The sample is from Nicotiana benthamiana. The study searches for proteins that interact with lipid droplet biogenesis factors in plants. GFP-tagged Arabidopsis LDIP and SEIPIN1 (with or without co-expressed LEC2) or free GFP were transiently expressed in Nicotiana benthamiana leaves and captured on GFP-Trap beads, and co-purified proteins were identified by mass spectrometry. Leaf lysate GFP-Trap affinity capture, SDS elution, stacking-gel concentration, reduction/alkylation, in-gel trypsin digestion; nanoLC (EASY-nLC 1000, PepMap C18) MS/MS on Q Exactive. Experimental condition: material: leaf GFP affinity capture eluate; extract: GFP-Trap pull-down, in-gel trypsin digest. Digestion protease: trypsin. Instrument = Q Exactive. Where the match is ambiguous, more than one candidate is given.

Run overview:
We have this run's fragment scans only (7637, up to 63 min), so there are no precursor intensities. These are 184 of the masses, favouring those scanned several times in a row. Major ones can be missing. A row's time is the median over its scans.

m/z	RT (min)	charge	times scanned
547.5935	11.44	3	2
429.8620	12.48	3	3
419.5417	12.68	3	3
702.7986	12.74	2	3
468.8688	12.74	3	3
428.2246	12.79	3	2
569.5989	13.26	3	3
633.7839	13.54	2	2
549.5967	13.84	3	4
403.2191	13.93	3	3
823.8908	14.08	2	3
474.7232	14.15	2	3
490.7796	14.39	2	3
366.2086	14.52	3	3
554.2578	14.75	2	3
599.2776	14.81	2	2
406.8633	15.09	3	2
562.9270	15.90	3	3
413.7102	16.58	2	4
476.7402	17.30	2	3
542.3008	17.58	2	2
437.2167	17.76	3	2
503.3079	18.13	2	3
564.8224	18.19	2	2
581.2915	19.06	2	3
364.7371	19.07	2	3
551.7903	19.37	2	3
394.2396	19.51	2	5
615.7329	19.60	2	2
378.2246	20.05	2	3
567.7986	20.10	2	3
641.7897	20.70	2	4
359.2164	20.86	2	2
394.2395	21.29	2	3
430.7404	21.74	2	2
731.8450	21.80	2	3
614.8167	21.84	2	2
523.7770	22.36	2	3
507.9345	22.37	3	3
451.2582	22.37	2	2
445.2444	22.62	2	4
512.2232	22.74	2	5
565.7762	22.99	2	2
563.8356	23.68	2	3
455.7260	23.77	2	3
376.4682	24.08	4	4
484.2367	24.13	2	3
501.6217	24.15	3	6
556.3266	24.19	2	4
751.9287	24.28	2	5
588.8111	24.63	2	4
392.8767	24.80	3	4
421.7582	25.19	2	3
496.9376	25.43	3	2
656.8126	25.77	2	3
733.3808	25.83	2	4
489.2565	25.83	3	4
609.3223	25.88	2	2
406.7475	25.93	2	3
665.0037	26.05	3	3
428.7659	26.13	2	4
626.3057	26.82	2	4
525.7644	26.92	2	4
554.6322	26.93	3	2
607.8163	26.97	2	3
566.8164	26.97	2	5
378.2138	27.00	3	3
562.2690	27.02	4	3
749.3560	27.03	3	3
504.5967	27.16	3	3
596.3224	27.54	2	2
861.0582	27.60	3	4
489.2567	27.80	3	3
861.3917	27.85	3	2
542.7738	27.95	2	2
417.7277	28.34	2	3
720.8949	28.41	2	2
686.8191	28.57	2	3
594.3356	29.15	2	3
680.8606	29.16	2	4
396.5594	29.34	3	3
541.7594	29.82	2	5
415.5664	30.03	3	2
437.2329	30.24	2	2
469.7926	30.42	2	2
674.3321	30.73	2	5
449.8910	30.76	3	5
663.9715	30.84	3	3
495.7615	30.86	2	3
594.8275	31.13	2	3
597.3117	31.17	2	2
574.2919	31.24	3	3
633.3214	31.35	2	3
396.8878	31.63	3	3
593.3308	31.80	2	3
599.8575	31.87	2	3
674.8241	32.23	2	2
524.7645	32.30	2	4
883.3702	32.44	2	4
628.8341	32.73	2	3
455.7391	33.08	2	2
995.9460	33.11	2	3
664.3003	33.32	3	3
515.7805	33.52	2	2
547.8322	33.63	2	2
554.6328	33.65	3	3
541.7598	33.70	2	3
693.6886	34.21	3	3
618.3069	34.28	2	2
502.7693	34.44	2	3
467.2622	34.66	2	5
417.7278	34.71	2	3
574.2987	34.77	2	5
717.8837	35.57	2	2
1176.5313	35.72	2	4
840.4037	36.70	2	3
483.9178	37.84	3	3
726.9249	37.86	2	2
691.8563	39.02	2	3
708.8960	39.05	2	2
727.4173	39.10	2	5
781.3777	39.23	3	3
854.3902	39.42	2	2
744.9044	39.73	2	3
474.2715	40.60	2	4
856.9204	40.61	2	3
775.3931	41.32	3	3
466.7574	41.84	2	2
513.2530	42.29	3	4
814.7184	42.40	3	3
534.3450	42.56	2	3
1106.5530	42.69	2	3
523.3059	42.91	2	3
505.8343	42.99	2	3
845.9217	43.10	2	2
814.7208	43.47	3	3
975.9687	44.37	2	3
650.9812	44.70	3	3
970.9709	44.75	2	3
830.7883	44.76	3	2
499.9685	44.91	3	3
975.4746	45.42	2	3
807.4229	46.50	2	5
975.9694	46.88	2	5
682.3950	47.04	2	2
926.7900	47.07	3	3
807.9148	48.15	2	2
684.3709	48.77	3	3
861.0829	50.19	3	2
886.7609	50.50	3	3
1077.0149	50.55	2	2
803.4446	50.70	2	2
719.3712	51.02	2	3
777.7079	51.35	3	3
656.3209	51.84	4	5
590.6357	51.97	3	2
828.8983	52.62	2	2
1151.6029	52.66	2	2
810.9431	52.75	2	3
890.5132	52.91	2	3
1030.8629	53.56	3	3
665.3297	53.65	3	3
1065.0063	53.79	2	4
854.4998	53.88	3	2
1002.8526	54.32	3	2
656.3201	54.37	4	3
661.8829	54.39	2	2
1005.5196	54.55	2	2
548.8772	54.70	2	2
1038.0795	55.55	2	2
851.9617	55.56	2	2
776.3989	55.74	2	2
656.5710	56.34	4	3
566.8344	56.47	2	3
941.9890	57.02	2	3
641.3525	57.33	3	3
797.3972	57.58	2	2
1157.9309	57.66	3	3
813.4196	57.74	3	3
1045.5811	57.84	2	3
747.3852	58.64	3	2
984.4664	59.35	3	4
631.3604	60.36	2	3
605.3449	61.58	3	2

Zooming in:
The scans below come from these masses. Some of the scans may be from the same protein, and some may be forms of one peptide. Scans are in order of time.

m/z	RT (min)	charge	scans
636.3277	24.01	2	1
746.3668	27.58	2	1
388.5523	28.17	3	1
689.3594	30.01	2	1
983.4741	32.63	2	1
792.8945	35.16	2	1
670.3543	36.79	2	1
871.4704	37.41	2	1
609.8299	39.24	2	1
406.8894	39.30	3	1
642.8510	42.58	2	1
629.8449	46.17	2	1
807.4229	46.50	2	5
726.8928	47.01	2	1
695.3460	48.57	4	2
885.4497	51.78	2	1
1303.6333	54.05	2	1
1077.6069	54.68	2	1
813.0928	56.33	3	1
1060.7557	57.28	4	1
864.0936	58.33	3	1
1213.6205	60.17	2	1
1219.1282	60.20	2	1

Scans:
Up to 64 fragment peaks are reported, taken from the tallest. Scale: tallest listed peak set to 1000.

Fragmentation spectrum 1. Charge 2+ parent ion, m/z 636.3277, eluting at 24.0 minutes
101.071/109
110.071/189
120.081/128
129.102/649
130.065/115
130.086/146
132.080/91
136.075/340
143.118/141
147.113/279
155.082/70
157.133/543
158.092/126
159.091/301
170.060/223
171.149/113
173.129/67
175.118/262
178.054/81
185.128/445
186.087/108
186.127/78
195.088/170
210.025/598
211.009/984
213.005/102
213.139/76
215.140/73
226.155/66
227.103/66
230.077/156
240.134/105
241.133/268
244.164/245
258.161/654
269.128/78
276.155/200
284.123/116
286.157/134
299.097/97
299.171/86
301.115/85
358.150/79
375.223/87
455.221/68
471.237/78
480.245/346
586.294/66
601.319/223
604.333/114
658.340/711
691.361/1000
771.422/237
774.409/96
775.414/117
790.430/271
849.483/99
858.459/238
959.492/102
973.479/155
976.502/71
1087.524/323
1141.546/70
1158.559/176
Candidates, best first: {"IANDSIGPEVEK": "firm, 99%"}
Fragment assignments:
- 129.102: y1-H2O
- 130.086: y1-NH3
- 147.113: y1
- 157.133: a2
- 185.128: b2
- 276.155: y2
- 284.123: int. GPE
- 299.171: b3
- 301.115: int. AND
- 375.223: y3
- 601.319: y5
- 658.340: y6
- 771.422: y7
- 858.459: y8
- 973.479: y9
- 1087.524: y10
- 1141.546: y11-NH3
- 1158.559: y11

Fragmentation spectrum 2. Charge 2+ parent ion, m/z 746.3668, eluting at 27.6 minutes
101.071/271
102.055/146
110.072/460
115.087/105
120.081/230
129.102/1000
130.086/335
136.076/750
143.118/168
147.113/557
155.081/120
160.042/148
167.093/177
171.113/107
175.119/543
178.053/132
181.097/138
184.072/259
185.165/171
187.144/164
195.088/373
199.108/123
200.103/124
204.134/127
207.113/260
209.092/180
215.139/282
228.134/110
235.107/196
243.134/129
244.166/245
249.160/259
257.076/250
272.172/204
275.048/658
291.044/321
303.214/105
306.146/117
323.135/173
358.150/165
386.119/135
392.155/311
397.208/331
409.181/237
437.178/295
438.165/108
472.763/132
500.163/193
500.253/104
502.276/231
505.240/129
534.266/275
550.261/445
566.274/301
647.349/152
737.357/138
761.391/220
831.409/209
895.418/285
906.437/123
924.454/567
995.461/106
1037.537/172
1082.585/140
Candidates, best first: {"EPNNLYNLHSYK": "firm, 99%"}
Fragment assignments:
- 102.055: a1
- 110.072: Imm-H
- 129.102: y1-H2O
- 130.086: y1-NH3
- 136.076: Imm-Y
- 147.113: y1
- 199.108: a2
- 209.092: b2-H2O
- 323.135: b3-H2O
- 397.208: y3
- 437.178: b4-H2O
- 438.165: b4-NH3
- 505.240: int. NNLY
- 534.266: y4
- 550.261: b5-H2O
- 647.349: y5
- 737.357: p-H2O^2
- 761.391: y6
- 906.437: y7-H2O
- 924.454: y7
- 1037.537: y8

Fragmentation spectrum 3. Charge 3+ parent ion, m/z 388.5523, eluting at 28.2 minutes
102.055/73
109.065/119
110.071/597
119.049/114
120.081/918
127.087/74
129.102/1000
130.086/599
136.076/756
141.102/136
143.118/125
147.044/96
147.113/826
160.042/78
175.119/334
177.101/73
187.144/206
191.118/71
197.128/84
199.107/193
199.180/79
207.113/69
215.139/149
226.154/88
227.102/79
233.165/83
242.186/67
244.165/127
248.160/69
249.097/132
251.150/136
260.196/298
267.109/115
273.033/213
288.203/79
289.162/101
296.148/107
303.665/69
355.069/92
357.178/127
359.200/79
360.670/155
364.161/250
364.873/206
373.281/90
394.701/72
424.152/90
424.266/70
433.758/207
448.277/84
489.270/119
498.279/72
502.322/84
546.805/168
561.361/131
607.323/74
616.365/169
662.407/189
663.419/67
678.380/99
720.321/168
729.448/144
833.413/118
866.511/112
Candidates, best first: not identified

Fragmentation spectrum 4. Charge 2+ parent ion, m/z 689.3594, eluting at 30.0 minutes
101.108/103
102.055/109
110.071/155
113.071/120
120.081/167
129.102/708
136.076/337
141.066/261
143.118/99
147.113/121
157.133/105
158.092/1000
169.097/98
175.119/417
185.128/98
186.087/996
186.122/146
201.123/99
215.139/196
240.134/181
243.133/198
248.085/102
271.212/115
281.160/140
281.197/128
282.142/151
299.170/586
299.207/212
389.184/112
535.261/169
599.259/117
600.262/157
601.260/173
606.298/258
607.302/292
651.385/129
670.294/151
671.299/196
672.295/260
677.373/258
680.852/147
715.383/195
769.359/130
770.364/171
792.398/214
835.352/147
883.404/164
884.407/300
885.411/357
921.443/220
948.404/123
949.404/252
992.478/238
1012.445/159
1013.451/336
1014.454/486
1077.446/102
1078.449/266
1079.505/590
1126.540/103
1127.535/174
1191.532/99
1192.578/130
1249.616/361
Candidates, best first: {"KGISAEDVNAAFR": "firm, 99%"}
Fragment assignments:
- 101.108: a1
- 102.055: Imm-E
- 120.081: Imm-F
- 158.092: y1-NH3
- 169.097: b2-NH3
- 175.119: y1
- 186.122: b2
- 271.212: a3
- 281.197: b3-H2O
- 299.207: b3
- 677.373: y6
- 680.852: p-NH3^2
- 792.398: y7
- 921.443: y8
- 992.478: y9
- 1079.505: y10
- 1249.616: y12

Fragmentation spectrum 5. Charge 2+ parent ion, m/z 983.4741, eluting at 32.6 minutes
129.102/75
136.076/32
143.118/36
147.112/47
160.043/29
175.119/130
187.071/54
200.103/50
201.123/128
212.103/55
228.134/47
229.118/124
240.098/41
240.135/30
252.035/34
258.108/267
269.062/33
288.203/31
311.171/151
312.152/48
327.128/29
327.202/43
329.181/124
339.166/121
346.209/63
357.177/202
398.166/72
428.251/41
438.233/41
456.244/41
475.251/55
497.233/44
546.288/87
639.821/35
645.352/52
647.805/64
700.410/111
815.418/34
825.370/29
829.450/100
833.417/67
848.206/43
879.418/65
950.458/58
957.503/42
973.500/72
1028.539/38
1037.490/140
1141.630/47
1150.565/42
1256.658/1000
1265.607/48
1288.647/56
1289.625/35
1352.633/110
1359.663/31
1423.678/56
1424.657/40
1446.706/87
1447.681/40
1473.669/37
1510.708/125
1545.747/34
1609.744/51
Candidates, best first: {"EGAVVSASDISASM[+15.9949]VAEAQK": "firm, 99%"}
Fragment assignments:
- 129.102: y1-H2O
- 147.112: y1
- 187.071: b2
- 228.134: int. GAV
- 240.098: b3-H2O
- 258.108: b3
- 327.202: int. GAVV
- 329.181: y3-NH3
- 339.166: b4-H2O
- 346.209: y3
- 357.177: b4
- 428.251: a5
- 438.233: b5-H2O
- 456.244: b5
- 475.251: y4
- 546.288: y5
- 645.352: y6
- 879.418: y8
- 950.458: y9
- 1037.490: y10
- 1150.565: y11
- 1265.607: y12
- 1352.633: y13
- 1359.663: y14-CH4SO
- 1423.678: y14
- 1446.706: y15-CH4SO
- 1473.669: b16-H2O
- 1510.708: y15

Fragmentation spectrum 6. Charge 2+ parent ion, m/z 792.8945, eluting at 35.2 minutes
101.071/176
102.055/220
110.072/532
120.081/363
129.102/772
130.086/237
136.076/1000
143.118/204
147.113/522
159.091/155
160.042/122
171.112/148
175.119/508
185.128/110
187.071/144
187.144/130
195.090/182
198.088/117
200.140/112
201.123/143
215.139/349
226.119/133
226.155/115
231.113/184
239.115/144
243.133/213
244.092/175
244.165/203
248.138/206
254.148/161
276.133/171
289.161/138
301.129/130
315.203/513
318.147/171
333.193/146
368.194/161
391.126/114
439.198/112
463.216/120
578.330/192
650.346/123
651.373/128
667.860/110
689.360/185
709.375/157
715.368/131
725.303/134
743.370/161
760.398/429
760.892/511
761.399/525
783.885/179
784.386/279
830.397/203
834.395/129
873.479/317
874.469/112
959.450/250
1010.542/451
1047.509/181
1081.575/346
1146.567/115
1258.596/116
Candidates, best first: {"ADGM[+15.9949]IAHLASLAENR": "firm, 99%"}
Fragment assignments:
- 102.055: Imm-E
- 110.072: Imm-H
- 175.119: y1
- 187.071: b2
- 244.092: b3
- 289.161: y2
- 318.147: int. GM[+15.9949]I
- 391.126: b4
- 689.360: y6
- 743.370: y7-NH3
- 760.398: y7
- 760.892: p-CH4SO^2
- 761.399: b8-CH4SO
- 783.885: p-H2O^2
- 784.386: p-NH3^2
- 873.479: y8
- 1010.542: y9
- 1081.575: y10

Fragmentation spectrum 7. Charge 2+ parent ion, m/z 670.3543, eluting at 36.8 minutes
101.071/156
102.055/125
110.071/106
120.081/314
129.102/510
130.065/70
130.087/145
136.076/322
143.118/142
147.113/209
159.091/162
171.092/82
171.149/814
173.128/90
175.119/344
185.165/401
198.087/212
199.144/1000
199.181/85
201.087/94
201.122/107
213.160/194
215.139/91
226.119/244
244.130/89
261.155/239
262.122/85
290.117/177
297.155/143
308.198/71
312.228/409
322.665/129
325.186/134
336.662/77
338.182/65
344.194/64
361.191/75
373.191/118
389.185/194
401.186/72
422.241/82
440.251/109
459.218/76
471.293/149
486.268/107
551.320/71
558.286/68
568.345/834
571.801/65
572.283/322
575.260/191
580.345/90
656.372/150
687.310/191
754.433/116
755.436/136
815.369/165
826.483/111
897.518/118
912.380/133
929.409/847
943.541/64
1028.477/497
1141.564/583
Candidates, best first: {"VVLVNQDSFYR": "firm, 99%"}
Fragment assignments:
- 101.071: Imm-Q
- 120.081: Imm-F
- 136.076: Imm-Y
- 171.149: a2
- 175.119: y1
- 185.165: int. VL-CO
- 199.144: b2
- 213.160: int. VL
- 312.228: b3
- 338.182: y2
- 572.283: y4
- 687.310: y5
- 815.369: y6
- 912.380: y7-NH3
- 929.409: y7
- 1028.477: y8
- 1141.564: y9

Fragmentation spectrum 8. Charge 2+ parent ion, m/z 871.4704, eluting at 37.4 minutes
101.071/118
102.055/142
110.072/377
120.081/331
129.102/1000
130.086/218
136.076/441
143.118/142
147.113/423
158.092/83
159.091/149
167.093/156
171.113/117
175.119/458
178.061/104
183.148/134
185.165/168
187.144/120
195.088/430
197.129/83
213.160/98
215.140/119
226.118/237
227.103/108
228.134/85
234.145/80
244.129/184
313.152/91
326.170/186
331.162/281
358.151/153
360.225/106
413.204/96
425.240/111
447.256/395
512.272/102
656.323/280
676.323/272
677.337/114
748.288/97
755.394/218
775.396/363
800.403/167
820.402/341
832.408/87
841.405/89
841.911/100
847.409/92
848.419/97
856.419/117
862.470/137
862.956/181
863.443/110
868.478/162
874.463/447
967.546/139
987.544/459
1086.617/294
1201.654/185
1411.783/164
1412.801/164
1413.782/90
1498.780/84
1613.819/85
Candidates, best first: {"KDSPLDVIVVNDSGGVK": "firm, 99%"}
Fragment assignments:
- 129.102: y1-H2O
- 130.086: y1-NH3
- 147.113: y1
- 185.165: int. VI-CO
- 213.160: int. VI
- 226.118: b2-H2O
- 227.103: b2-NH3
- 244.129: b2
- 313.152: b3-H2O
- 326.170: int. PLD
- 331.162: b3
- 360.225: y4
- 413.204: int. DSPL
- 425.240: int. PLDV
- 447.256: y5
- 656.323: b6
- 676.323: y7
- 755.394: b7
- 775.396: y8
- 862.470: p-H2O^2
- 862.956: p-NH3^2
- 868.478: b8
- 874.463: y9
- 967.546: b9
- 987.544: y10
- 1086.617: y11
- 1201.654: y12
- 1411.783: y14

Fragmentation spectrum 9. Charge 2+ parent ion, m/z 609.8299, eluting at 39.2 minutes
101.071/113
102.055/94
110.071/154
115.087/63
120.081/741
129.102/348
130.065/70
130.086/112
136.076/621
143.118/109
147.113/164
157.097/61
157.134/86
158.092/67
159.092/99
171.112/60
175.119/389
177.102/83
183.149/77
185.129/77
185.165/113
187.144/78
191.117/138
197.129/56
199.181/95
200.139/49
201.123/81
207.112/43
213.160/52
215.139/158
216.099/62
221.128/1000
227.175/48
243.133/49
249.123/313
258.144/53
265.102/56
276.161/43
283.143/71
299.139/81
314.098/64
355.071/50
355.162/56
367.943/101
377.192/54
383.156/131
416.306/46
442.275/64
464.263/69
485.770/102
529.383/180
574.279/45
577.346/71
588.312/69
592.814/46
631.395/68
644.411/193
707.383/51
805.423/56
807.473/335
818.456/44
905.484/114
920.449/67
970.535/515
Candidates, best first: {"TFYYDLLKR": "firm, 99%"}
Fragment assignments:
- 120.081: Imm-F
- 136.076: Imm-Y
- 158.092: y1-NH3
- 175.119: y1
- 199.181: int. LL-CO
- 221.128: a2
- 227.175: int. LL
- 249.123: b2
- 485.770: y7^2
- 529.383: y4
- 644.411: y5
- 807.473: y6
- 970.535: y7

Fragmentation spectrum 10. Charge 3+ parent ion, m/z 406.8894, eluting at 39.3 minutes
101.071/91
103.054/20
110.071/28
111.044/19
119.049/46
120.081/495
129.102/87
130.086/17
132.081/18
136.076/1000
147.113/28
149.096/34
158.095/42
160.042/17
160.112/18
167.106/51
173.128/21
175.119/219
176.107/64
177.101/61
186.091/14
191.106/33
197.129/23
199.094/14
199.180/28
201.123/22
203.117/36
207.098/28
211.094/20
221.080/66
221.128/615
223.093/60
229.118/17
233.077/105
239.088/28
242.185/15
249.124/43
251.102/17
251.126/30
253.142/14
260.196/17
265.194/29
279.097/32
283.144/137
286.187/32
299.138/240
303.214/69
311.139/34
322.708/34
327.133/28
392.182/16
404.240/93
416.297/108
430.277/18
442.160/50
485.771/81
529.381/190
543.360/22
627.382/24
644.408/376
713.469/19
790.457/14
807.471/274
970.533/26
The same neutral mass as scan 9, in a different charge state and at about the same time. The peaks in common include scan 9's b2, y1, y4, y5, y6, y7 and y7^2.
Candidates, best first: {"TFYYDLLKR": "firm, 99%"}
Fragment assignments:
- 120.081: Imm-F
- 136.076: Imm-Y
- 175.119: y1
- 201.123: int. DL-CO
- 221.128: a2
- 229.118: int. DL
- 242.185: int. LK
- 249.124: b2
- 251.102: int. YD-CO
- 265.194: y4^2
- 279.097: int. YD
- 283.144: int. FY-CO
- 286.187: y2-NH3
- 299.138: int. YY-CO
- 303.214: y2
- 311.139: int. FY
- 322.708: y5^2
- 327.133: int. YY
- 392.182: int. YDL
- 404.240: y6^2
- 416.297: y3
- 442.160: int. YYD
- 485.771: y7^2
- 529.381: y4
- 627.382: y5-NH3
- 644.408: y5
- 807.471: y6
- 970.533: y7

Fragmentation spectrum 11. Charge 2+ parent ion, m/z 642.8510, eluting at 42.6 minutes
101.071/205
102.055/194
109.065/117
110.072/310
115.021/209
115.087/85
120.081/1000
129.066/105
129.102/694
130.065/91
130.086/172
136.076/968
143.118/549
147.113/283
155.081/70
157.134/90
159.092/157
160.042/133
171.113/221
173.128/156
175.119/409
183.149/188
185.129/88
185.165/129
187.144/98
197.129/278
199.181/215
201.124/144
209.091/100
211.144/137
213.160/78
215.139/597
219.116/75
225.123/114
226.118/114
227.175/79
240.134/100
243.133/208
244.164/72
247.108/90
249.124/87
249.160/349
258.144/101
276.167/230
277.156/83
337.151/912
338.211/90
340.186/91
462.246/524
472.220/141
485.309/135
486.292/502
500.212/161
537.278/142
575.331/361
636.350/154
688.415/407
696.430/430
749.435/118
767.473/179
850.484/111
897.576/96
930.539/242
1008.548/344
Candidates, best first: {"LYGTTLVTGFGR": "good, 90%"}
Fragment assignments:
- 120.081: Imm-F
- 136.076: Imm-Y
- 175.119: y1
- 240.134: int. VTG-H2O
- 249.160: a2
- 258.144: int. VTG
- 277.156: b2
- 537.278: y5
- 636.350: y6
- 749.435: y7
- 850.484: y8
- 1008.548: y10
Probably mixed in: QPQYAPLPIEK, 2+, precursor 642.35. Ions: y1 147.113, b2 226.118, y4 486.292, y6 696.430, y7 767.473, y8 930.539

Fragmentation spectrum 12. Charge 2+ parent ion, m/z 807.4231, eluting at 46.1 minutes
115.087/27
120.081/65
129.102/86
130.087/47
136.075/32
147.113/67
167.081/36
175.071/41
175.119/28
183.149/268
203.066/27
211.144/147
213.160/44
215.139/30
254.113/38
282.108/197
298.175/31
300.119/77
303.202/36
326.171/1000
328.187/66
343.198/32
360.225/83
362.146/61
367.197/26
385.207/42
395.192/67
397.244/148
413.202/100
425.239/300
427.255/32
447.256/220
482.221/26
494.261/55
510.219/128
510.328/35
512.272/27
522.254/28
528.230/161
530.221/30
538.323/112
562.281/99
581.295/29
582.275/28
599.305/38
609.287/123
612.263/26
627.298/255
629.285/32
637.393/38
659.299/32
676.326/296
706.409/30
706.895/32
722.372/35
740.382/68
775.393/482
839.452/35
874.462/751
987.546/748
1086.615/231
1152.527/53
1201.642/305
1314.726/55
Against scan 8, the neutral mass is about 128.09 Da lighter. Shared peaks include that scan's y4, y5, y7, y8, y9, y10, y11 and y12. Shifted by that mass: that scan's b3 to 203.066 (b2 here), b6 to 528.230 (b5 here), b7 to 627.298 (b6 here), b8 to 740.382 (b7 here), b9 to 839.452 (b8 here).
Candidates, best first: {"DSPLDVIVVNDSGGVK": "firm, 99%"}
Fragment assignments:
- 129.102: y1-H2O
- 130.087: y1-NH3
- 147.113: y1
- 175.071: a2
- 183.149: int. PL-CO
- 203.066: b2
- 211.144: int. PL
- 213.160: int. VI
- 282.108: b3-H2O
- 298.175: int. SPL
- 300.119: b3
- 303.202: y3
- 326.171: int. PLD
- 328.187: int. LDV
- 343.198: y4-NH3
- 360.225: y4
- 385.207: a4
- 395.192: b4-H2O
- 413.202: b4
- 425.239: int. PLDV
- 427.255: int. DVIV
- 447.256: y5
- 510.219: b5-H2O
- 528.230: b5
- 538.323: int. PLDVI
- 562.281: y6
- 599.305: a6
- 609.287: b6-H2O
- 627.298: b6
- 637.393: int. PLDVIV
- 659.299: y7-NH3
- 676.326: y7
- 722.372: b7-H2O
- 740.382: b7
- 775.393: y8
- 839.452: b8
- 874.462: y9
- 987.546: y10
- 1086.615: y11
- 1201.642: y12
- 1314.726: y13

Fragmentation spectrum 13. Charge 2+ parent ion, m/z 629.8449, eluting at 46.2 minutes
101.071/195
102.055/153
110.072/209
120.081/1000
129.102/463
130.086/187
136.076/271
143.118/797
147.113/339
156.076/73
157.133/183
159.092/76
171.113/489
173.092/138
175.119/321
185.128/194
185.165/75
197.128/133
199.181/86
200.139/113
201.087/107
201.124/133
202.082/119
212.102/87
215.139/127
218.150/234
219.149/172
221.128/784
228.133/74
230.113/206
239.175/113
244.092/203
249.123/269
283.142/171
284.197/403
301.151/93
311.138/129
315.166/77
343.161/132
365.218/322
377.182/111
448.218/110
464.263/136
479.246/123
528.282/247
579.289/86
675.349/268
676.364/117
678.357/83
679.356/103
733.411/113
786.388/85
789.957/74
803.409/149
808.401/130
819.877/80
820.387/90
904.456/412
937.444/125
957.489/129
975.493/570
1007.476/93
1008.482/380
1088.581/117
Candidates, best first: {"GLIATQFYFAK": "firm, 99%"}
Fragment assignments:
- 101.071: Imm-Q
- 120.081: Imm-F
- 129.102: y1-H2O
- 130.086: y1-NH3
- 136.076: Imm-Y
- 143.118: a2
- 147.113: y1
- 157.133: int. IA-CO
- 171.113: b2
- 173.092: int. AT
- 185.128: int. IA
- 200.139: y2-H2O
- 201.124: y2-NH3
- 212.102: int. TQ-H2O
- 218.150: y2
- 230.113: int. TQ
- 283.142: int. FY-CO
- 284.197: b3
- 301.151: int. ATQ
- 311.138: int. FY
- 365.218: y3
- 377.182: int. TQF
- 448.218: int. ATQF
- 479.246: y8-H2O^2
- 528.282: y4
- 675.349: y5
- 786.388: y6-NH3
- 803.409: y6
- 904.456: y7
- 957.489: y8-H2O
- 975.493: y8
- 1088.581: y9

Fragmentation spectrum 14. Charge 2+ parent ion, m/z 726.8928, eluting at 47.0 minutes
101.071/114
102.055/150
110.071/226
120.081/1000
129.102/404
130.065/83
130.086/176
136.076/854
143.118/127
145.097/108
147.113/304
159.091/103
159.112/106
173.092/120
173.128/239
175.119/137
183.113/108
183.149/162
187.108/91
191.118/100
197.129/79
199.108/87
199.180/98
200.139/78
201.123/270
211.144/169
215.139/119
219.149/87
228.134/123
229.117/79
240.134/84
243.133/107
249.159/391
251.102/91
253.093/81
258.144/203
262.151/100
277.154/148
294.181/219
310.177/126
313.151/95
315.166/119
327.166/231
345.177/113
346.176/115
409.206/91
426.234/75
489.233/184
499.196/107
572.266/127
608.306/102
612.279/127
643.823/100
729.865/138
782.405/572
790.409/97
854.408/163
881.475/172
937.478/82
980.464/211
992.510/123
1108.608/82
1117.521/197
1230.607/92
Candidates, best first: {"SGLSVQVPIYDFK": "firm, 98%"}
Fragment assignments:
- 101.071: Imm-Q
- 120.081: Imm-F
- 129.102: y1-H2O
- 130.086: y1-NH3
- 136.076: Imm-Y
- 147.113: y1
- 159.112: int. SV-CO
- 173.128: int. LS-CO
- 183.113: int. LS-H2O
- 183.149: int. PI-CO
- 187.108: int. SV
- 197.129: int. VP
- 200.139: int. VQ-CO
- 201.123: int. LS
- 211.144: int. PI
- 228.134: int. VQ
- 240.134: b3-H2O
- 258.144: b3
- 277.154: y2-NH3
- 294.181: y2
- 315.166: int. SVQ
- 327.166: b4-H2O
- 345.177: b4
- 409.206: y3
- 426.234: b5-H2O
- 489.233: int. PIYD
- 572.266: y4
- 782.405: y6
- 881.475: y7
- 992.510: y8-NH3
- 1108.608: y9

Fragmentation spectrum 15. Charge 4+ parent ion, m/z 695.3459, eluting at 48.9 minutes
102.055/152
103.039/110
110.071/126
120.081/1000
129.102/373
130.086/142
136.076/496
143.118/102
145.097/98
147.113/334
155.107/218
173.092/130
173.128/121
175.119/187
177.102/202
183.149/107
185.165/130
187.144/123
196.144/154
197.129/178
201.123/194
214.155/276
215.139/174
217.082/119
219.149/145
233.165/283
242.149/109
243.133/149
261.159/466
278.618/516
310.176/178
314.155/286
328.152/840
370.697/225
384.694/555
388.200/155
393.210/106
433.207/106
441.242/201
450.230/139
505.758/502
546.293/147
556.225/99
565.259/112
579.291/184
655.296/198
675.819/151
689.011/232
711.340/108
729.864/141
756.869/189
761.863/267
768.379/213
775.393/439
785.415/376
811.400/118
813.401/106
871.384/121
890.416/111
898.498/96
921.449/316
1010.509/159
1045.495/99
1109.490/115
Candidates, best first: {"RDHM[+15.9949]VLLEFVTAAGITHGM[+15.9949]DELYK": "firm, 99%"}
Fragment assignments:
- 102.055: Imm-E
- 110.071: Imm-H
- 120.081: Imm-F
- 129.102: y1-H2O
- 130.086: y1-NH3
- 136.076: Imm-Y
- 145.097: int. TA-CO
- 147.113: y1
- 173.092: int. TA
- 173.128: int. VT-CO
- 187.144: int. IT-CO
- 197.129: int. IT-H2O
- 201.123: int. VT
- 215.139: int. IT
- 242.149: int. AGI
- 243.133: int. LE
- 278.618: b4^2
- 310.176: y2
- 328.152: b5^2
- 384.694: b6^2
- 505.758: b8^2
- 556.225: b4
- 579.291: b9^2
- 655.296: b5
- 675.819: y12^2
- 711.340: y13^2
- 729.864: y14-CH4SO^2
- 761.863: y14^2
- 768.379: b6
- 811.400: y15^2
- 871.384: y7
- 1010.509: b8
- 1045.495: y9-CH4SO
- 1109.490: y9

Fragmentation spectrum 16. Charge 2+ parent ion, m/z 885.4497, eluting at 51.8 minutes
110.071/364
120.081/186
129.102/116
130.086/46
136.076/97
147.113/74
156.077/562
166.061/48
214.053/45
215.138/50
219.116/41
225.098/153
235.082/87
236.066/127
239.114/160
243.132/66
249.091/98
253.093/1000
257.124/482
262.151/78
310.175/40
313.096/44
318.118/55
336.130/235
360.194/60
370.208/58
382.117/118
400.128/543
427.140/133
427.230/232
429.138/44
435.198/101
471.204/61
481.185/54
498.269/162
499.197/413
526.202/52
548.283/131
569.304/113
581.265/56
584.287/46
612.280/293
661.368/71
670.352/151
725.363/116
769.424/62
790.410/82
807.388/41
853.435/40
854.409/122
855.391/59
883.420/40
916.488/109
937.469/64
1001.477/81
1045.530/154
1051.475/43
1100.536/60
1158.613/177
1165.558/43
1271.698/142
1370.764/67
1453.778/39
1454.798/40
Candidates, best first: {"DHM[+15.9949]VLLEFVTAAGITH": "firm, 99%"}
Fragment assignments:
- 110.071: Imm-H
- 120.081: Imm-F
- 156.077: y1
- 215.138: int. IT
- 225.098: a2
- 235.082: b2-H2O
- 239.114: y2-H2O
- 243.132: int. LE
- 253.093: b2
- 257.124: y2
- 336.130: b3-CH4SO
- 360.194: int. M[+15.9949]VL
- 370.208: y3
- 382.117: b3-H2O
- 400.128: b3
- 427.230: y4
- 435.198: b4-CH4SO
- 471.204: a4
- 481.185: b4-H2O
- 498.269: y5
- 499.197: b4
- 548.283: b5-CH4SO
- 569.304: y6
- 584.287: a5
- 612.280: b5
- 661.368: b6-CH4SO
- 670.352: y7
- 725.363: b6
- 769.424: y8
- 790.410: b7-CH4SO
- 854.409: b7
- 916.488: y9
- 1001.477: b8
- 1045.530: y10
- 1100.536: b9
- 1158.613: y11
- 1271.698: y12
- 1370.764: y13

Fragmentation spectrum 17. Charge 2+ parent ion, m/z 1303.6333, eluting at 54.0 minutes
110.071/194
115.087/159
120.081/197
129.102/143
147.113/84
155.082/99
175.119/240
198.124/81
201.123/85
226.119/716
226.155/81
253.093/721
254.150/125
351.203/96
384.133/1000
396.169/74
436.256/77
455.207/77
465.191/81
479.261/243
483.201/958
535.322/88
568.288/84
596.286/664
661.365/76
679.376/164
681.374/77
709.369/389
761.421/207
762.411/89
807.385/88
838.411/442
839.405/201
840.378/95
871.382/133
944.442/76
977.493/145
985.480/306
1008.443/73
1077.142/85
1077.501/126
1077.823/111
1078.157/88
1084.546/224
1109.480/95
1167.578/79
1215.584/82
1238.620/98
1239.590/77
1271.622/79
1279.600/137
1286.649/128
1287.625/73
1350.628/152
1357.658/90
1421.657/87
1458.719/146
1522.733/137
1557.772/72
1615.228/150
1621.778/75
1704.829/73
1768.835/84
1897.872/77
Compared with scan 15, the neutral mass is about 172.10 Da lighter. Recurring here: that scan's y1, y7 and y9. Shifted by that mass: scan 15's b4 to 384.133 (b3 here), b5 to 483.201 (b4 here), b6 to 596.286 (b5 here), b8 to 838.411 (b7 here).
Candidates, best first: {"DHMVLLEFVTAAGITHGM[+15.9949]DELYK": "firm, 99%"}
Fragment assignments:
- 110.071: Imm-H
- 120.081: Imm-F
- 129.102: y1-H2O
- 147.113: y1
- 201.123: int. VT
- 253.093: b2
- 384.133: b3
- 455.207: a4
- 465.191: b4-H2O
- 483.201: b4
- 568.288: a5
- 596.286: b5
- 681.374: a6
- 709.369: b6
- 807.385: y7-CH4SO
- 838.411: b7
- 871.382: y7
- 944.442: y8-CH4SO
- 985.480: b8
- 1008.443: y8
- 1084.546: b9
- 1109.480: y9
- 1167.578: b10-H2O
- 1238.620: b11-H2O
- 1279.600: y11
- 1350.628: y12
- 1421.657: y13
- 1458.719: y14-CH4SO
- 1522.733: y14
- 1621.778: y15
- 1768.835: y16

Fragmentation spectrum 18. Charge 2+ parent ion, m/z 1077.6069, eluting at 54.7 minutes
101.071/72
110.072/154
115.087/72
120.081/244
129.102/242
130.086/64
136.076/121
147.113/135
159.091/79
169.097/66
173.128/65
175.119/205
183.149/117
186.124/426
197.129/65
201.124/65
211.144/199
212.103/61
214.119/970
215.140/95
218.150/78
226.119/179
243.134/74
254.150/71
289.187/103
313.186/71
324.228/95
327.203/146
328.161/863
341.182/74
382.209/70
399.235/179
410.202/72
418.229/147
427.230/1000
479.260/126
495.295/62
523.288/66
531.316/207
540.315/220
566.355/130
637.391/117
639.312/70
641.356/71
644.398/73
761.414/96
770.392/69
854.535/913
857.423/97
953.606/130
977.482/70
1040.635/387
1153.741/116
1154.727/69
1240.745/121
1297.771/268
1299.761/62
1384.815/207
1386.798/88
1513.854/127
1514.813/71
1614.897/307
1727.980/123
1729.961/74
Candidates, best first: {"NVNVITESGSISVPLILEAAK": "firm, 99%"}
Fragment assignments:
- 129.102: y1-H2O
- 130.086: y1-NH3
- 147.113: y1
- 183.149: int. PL-CO
- 186.124: a2
- 197.129: int. VP
- 201.124: y2-NH3
- 211.144: int. PL
- 214.119: b2
- 215.140: int. IT
- 218.150: y2
- 243.134: int. LE
- 289.187: y3
- 313.186: int. VNV
- 324.228: int. PLI
- 327.203: int. NVI
- 328.161: b3
- 399.235: a4
- 410.202: b4-NH3
- 418.229: y4
- 427.230: b4
- 523.288: b5-NH3
- 531.316: y5
- 540.315: b5
- 566.355: int. PLILE
- 637.391: int. PLILEA
- 641.356: b6
- 644.398: y6
- 854.535: y8
- 953.606: y9
- 1040.635: y10
- 1240.745: y12
- 1297.771: y13
- 1384.815: y14
- 1513.854: y15
- 1614.897: y16
- 1727.980: y17

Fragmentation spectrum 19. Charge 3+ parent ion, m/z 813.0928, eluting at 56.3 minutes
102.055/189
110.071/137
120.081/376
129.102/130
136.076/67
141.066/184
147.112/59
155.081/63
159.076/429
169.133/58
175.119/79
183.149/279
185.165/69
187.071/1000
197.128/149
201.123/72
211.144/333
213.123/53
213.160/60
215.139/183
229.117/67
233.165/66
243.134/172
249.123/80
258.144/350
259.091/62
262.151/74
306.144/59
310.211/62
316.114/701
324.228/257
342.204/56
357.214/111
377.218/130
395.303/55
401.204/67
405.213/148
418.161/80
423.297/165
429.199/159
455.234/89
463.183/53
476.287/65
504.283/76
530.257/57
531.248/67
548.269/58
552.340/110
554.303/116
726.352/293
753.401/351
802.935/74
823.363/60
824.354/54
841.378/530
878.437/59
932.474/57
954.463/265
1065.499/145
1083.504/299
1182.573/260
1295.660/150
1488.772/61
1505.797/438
Candidates, best first: {"GEELFTGVVPILVELDGDVNGHK": "firm, 99%"}
Fragment assignments:
- 102.055: Imm-E
- 110.071: Imm-H
- 120.081: Imm-F
- 129.102: y1-H2O
- 147.112: y1
- 159.076: a2
- 169.133: int. VP-CO
- 183.149: int. PI-CO
- 185.165: int. LV-CO
- 187.071: b2
- 197.128: int. VP
- 201.123: int. VE-CO
- 211.144: int. PI
- 213.160: int. LV
- 215.139: int. EL-CO
- 229.117: int. VE
- 243.134: int. EL
- 249.123: int. FT
- 258.144: int. TGV
- 259.091: int. EE
- 306.144: int. FTG
- 310.211: int. VPI
- 316.114: b3
- 324.228: int. PIL
- 342.204: int. LVE
- 357.214: int. TGVV
- 401.204: a4
- 405.213: int. FTGV
- 423.297: int. VPIL
- 429.199: b4
- 455.234: y4
- 552.340: int. PILVE
- 554.303: y5
- 726.352: y7
- 753.401: y14^2
- 802.935: y15^2
- 823.363: y8-H2O
- 824.354: y8-NH3
- 841.378: y8
- 932.474: b9
- 954.463: y9
- 1065.499: y10-H2O
- 1083.504: y10
- 1182.573: y11
- 1295.660: y12
- 1488.772: y14-NH3
- 1505.797: y14

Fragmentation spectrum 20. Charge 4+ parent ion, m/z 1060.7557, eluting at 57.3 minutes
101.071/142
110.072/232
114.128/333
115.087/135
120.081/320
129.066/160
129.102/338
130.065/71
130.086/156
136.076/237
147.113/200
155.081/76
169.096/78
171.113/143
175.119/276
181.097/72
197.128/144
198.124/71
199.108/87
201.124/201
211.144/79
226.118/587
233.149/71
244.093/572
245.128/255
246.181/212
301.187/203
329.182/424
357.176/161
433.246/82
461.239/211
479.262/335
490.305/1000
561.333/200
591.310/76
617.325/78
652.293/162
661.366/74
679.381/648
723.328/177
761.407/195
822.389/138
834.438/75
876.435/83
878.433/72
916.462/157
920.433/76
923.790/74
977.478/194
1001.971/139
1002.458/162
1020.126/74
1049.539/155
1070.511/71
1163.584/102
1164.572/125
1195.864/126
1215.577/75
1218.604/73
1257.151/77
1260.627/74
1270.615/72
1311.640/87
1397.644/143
Candidates, best first: {"GADIPTYVVGVNEQDYSHEVANIVSNASC[+57.0215]TTNC[+57.0215]LAPFVK": "good, 90%"}
Fragment assignments:
- 101.071: a2
- 110.072: Imm-H
- 120.081: Imm-F
- 129.066: b2
- 129.102: y1-H2O
- 130.086: y1-NH3
- 136.076: Imm-Y
- 147.113: y1
- 197.128: y3^2
- 244.093: b3
- 246.181: y2
- 329.182: a4
- 357.176: b4
- 461.239: int. PTYV
- 490.305: y4
- 561.333: y5
- 617.325: int. PTYVVG
- 834.438: y7
- 916.462: b9
- 1049.539: y9
- 1397.644: y12

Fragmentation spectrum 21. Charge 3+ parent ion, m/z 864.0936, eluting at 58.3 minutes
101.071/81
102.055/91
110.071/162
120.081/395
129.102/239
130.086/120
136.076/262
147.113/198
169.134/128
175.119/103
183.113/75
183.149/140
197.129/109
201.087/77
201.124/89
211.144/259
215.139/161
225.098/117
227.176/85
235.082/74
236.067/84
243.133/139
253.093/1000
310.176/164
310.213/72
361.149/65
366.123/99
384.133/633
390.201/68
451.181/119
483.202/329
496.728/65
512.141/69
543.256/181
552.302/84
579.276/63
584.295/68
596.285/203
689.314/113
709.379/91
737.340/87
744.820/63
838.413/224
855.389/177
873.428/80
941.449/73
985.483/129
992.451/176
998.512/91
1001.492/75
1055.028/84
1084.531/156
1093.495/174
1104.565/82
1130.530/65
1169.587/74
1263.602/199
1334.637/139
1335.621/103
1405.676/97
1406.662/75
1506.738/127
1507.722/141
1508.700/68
Compared with scan 17, this peptide measures about 15.99 Da lighter. Recurring here: that scan's b2, b3, b4, b5, b7, b8 and y1. Moved by the same mass: that scan's y7 to 855.389, y8 to 992.451, y9 to 1093.495, y11 to 1263.602, y12 to 1334.637.
Candidates, best first: {"DHMVLLEFVTAAGITHGMDELYK": "firm, 99%"}
Fragment assignments:
- 102.055: Imm-E
- 110.071: Imm-H
- 120.081: Imm-F
- 129.102: y1-H2O
- 130.086: y1-NH3
- 136.076: Imm-Y
- 147.113: y1
- 183.113: int. VT-H2O
- 197.129: int. IT-H2O
- 201.124: int. VT
- 215.139: int. IT
- 225.098: a2
- 227.176: int. LL
- 235.082: b2-H2O
- 243.133: int. LE
- 253.093: b2
- 310.176: y2
- 366.123: b3-H2O
- 384.133: b3
- 390.201: int. LEF
- 483.202: b4
- 496.728: y8^2
- 552.302: y4
- 584.295: b10-H2O^2
- 596.285: b5
- 838.413: b7
- 855.389: y7
- 941.449: y17^2
- 985.483: b8
- 992.451: y8
- 1093.495: y9
- 1169.587: y21^2
- 1263.602: y11
- 1334.637: y12
- 1405.676: y13

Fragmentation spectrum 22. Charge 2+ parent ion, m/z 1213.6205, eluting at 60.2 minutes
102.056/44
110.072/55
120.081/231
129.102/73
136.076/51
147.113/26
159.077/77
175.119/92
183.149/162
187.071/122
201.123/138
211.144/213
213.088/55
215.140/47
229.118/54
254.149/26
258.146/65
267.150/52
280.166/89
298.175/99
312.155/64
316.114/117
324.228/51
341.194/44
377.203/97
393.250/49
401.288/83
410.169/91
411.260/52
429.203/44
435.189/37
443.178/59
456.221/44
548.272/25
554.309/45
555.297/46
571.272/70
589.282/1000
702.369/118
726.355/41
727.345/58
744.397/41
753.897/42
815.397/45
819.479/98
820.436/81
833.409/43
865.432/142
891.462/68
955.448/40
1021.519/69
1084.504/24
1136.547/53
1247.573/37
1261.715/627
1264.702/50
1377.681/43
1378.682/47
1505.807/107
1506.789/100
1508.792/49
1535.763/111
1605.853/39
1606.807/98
Candidates, best first: {"FFDPLSLAGTLQDGVYIPDTEK": "good, 90%"}
Fragment assignments:
- 102.056: Imm-E
- 120.081: Imm-F
- 129.102: y1-H2O
- 136.076: Imm-Y
- 147.113: y1
- 159.077: int. GT
- 183.149: int. PL-CO
- 201.123: int. LS
- 211.144: int. PL
- 213.088: int. DP
- 215.140: int. TL
- 258.146: y2-H2O
- 267.150: a2
- 280.166: int. PLS-H2O
- 298.175: int. PLS
- 377.203: y3
- 410.169: b3
- 411.260: int. PLSL
- 435.189: int. DGVY
- 443.178: int. PDTE
- 571.272: y5-H2O
- 589.282: y5
- 702.369: y6
- 820.436: b7
- 865.432: y7
- 891.462: b8
- 1021.519: y9
- 1136.547: y10
- 1247.573: y11-NH3
- 1377.681: y12
- 1378.682: y12 isotope
- 1535.763: y14
- 1606.807: y15

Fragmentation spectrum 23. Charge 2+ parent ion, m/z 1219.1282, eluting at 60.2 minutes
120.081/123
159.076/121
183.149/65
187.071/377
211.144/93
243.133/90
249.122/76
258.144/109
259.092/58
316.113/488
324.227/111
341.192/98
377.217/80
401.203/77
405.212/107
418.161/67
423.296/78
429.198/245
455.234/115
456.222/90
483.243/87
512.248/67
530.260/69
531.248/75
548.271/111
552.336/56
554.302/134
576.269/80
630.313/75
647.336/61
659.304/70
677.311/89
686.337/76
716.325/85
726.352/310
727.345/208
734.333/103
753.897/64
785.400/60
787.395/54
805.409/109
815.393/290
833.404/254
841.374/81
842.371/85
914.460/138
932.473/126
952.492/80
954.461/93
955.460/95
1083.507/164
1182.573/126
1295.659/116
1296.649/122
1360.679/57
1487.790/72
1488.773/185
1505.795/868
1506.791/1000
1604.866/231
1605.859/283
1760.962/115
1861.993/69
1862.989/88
The same neutral mass as scan 19, at another charge, but 4 min later. The peaks in common include that scan's y5, y7, y8, y9, y10, y11, y12 and y14.
Candidates, best first: {"GEELFTGVVPILVELDGDVNGHK": "good, 90%"}
Fragment assignments:
- 120.081: Imm-F
- 159.076: a2
- 183.149: int. PI-CO
- 187.071: b2
- 211.144: int. PI
- 243.133: int. EL
- 249.122: int. FT
- 258.144: int. TGV
- 259.092: int. EE
- 316.113: b3
- 324.227: int. PIL
- 341.192: y3
- 401.203: a4
- 405.212: int. FTGV
- 423.296: int. VPIL
- 429.198: b4
- 455.234: y4
- 548.271: a5
- 552.336: int. PILVE
- 554.302: y5
- 576.269: b5
- 659.304: b6-H2O
- 677.311: b6
- 716.325: b7-H2O
- 726.352: y7
- 734.333: b7
- 805.409: a8
- 815.393: b8-H2O
- 833.404: b8
- 841.374: y8
- 842.371: y8 isotope
- 914.460: b9-H2O
- 932.473: b9
- 954.461: y9
- 955.460: y9 isotope
- 1083.507: y10
- 1182.573: y11
- 1295.659: y12
- 1487.790: y14-H2O
- 1488.773: y14-NH3
- 1505.795: y14
- 1506.791: y14 isotope
- 1604.866: y15
- 1605.859: y15 isotope
- 1760.962: y17
- 1861.993: y18
- 1862.989: y18 isotope

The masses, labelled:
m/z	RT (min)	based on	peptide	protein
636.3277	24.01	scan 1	IANDSIGPEVEK	Phosphoglycerate kinase, cytosolic (Q42962)
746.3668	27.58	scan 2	EPNNLYNLHSYK	60S ribosomal protein L28-1-like (A0A1U7WYY1)
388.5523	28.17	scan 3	unknown	-
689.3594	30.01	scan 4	KGISAEDVNAAFR	Glyceraldehyde-3-phosphate dehydrogenase (A0A1S4AE99)
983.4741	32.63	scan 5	EGAVVSASDISASM[+15.9949]VAEAQK	Magnesium protoporphyrin IX methyltransferase, chloroplastic (A0A1U7WG90)
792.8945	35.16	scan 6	ADGM[+15.9949]IAHLASLAENR	Magnesium protoporphyrin IX methyltransferase, chloroplastic (A0A1U7WG90)
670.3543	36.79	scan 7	VVLVNQDSFYR	Uridine kinase (A0A1U7UTE8)
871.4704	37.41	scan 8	KDSPLDVIVVNDSGGVK	Glyceraldehyde-3-phosphate dehydrogenase (A0A1S4AE99)
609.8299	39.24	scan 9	TFYYDLLKR	Magnesium protoporphyrin IX methyltransferase, chloroplastic (A0A1U7WG90)
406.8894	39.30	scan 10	TFYYDLLKR	Magnesium protoporphyrin IX methyltransferase, chloroplastic (A0A1U7WG90)
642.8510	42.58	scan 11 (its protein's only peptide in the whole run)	LYGTTLVTGFGR	methylcrotonoyl-CoA carboxylase (A0A1S3YH85) (rests on one peptide)
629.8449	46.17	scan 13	GLIATQFYFAK	Magnesium protoporphyrin IX methyltransferase, chloroplastic (A0A1U7WG90)
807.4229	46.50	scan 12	DSPLDVIVVNDSGGVK	Glyceraldehyde-3-phosphate dehydrogenase (A0A1S4AE99)
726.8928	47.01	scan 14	SGLSVQVPIYDFK	Uridine kinase (A0A1U7UTE8)
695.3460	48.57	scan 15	RDHM[+15.9949]VLLEFVTAAGITHGM[+15.9949]DELYK	gfp
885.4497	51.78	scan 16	DHM[+15.9949]VLLEFVTAAGITH	gfp
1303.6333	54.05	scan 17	DHMVLLEFVTAAGITHGM[+15.9949]DELYK	gfp
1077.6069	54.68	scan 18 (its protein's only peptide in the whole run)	NVNVITESGSISVPLILEAAK	Uncharacterized protein LOC104234155 isoform X1 (A0A1U7XGA4) (rests on one peptide)
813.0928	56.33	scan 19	GEELFTGVVPILVELDGDVNGHK	gfp
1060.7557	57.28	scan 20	GADIPTYVVGVNEQDYSHEVANIVSNASC[+57.0215]TTNC[+57.0215]LAPFVK	Glyceraldehyde-3-phosphate dehydrogenase (A0A1S4AE99)
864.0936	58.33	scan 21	DHMVLLEFVTAAGITHGMDELYK	gfp
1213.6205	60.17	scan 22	FFDPLSLAGTLQDGVYIPDTEK	Chlorophyll a-b binding protein, chloroplastic (A0A1U7W9G7)
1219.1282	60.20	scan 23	GEELFTGVVPILVELDGDVNGHK	gfp

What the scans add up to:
- Scans 4, 8, 12 and 20: 4 peptides of Glyceraldehyde-3-phosphate dehydrogenase (LOC107796678, A0A1S4AE99, Nicotiana tabacum). These scans cover residues 106-122, 209-247 and 336-348 of its 449 residues.
- Scans 5, 6, 9, 10 and 13: 4 peptides of Magnesium protoporphyrin IX methyltransferase, chloroplastic (LOC104223503, A0A1U7WG90, Nicotiana sylvestris). These scans cover residues 170-189, 240-254, 263-271 and 308-318 of its 325 residues.
- Scans 7 and 14: 2 peptides of Uridine kinase (LOC104210309, A0A1U7UTE8, Nicotiana sylvestris). These scans cover residues 93-103 and 138-150 of its 485 residues.
- Scans 15, 16, 17, 19, 21 and 23: 4 peptides of Green fluorescent protein (gfp, W6KDG8, Nicotiana benthamiana). These scans cover residues 4-26 and 215-238 of its 238 residues.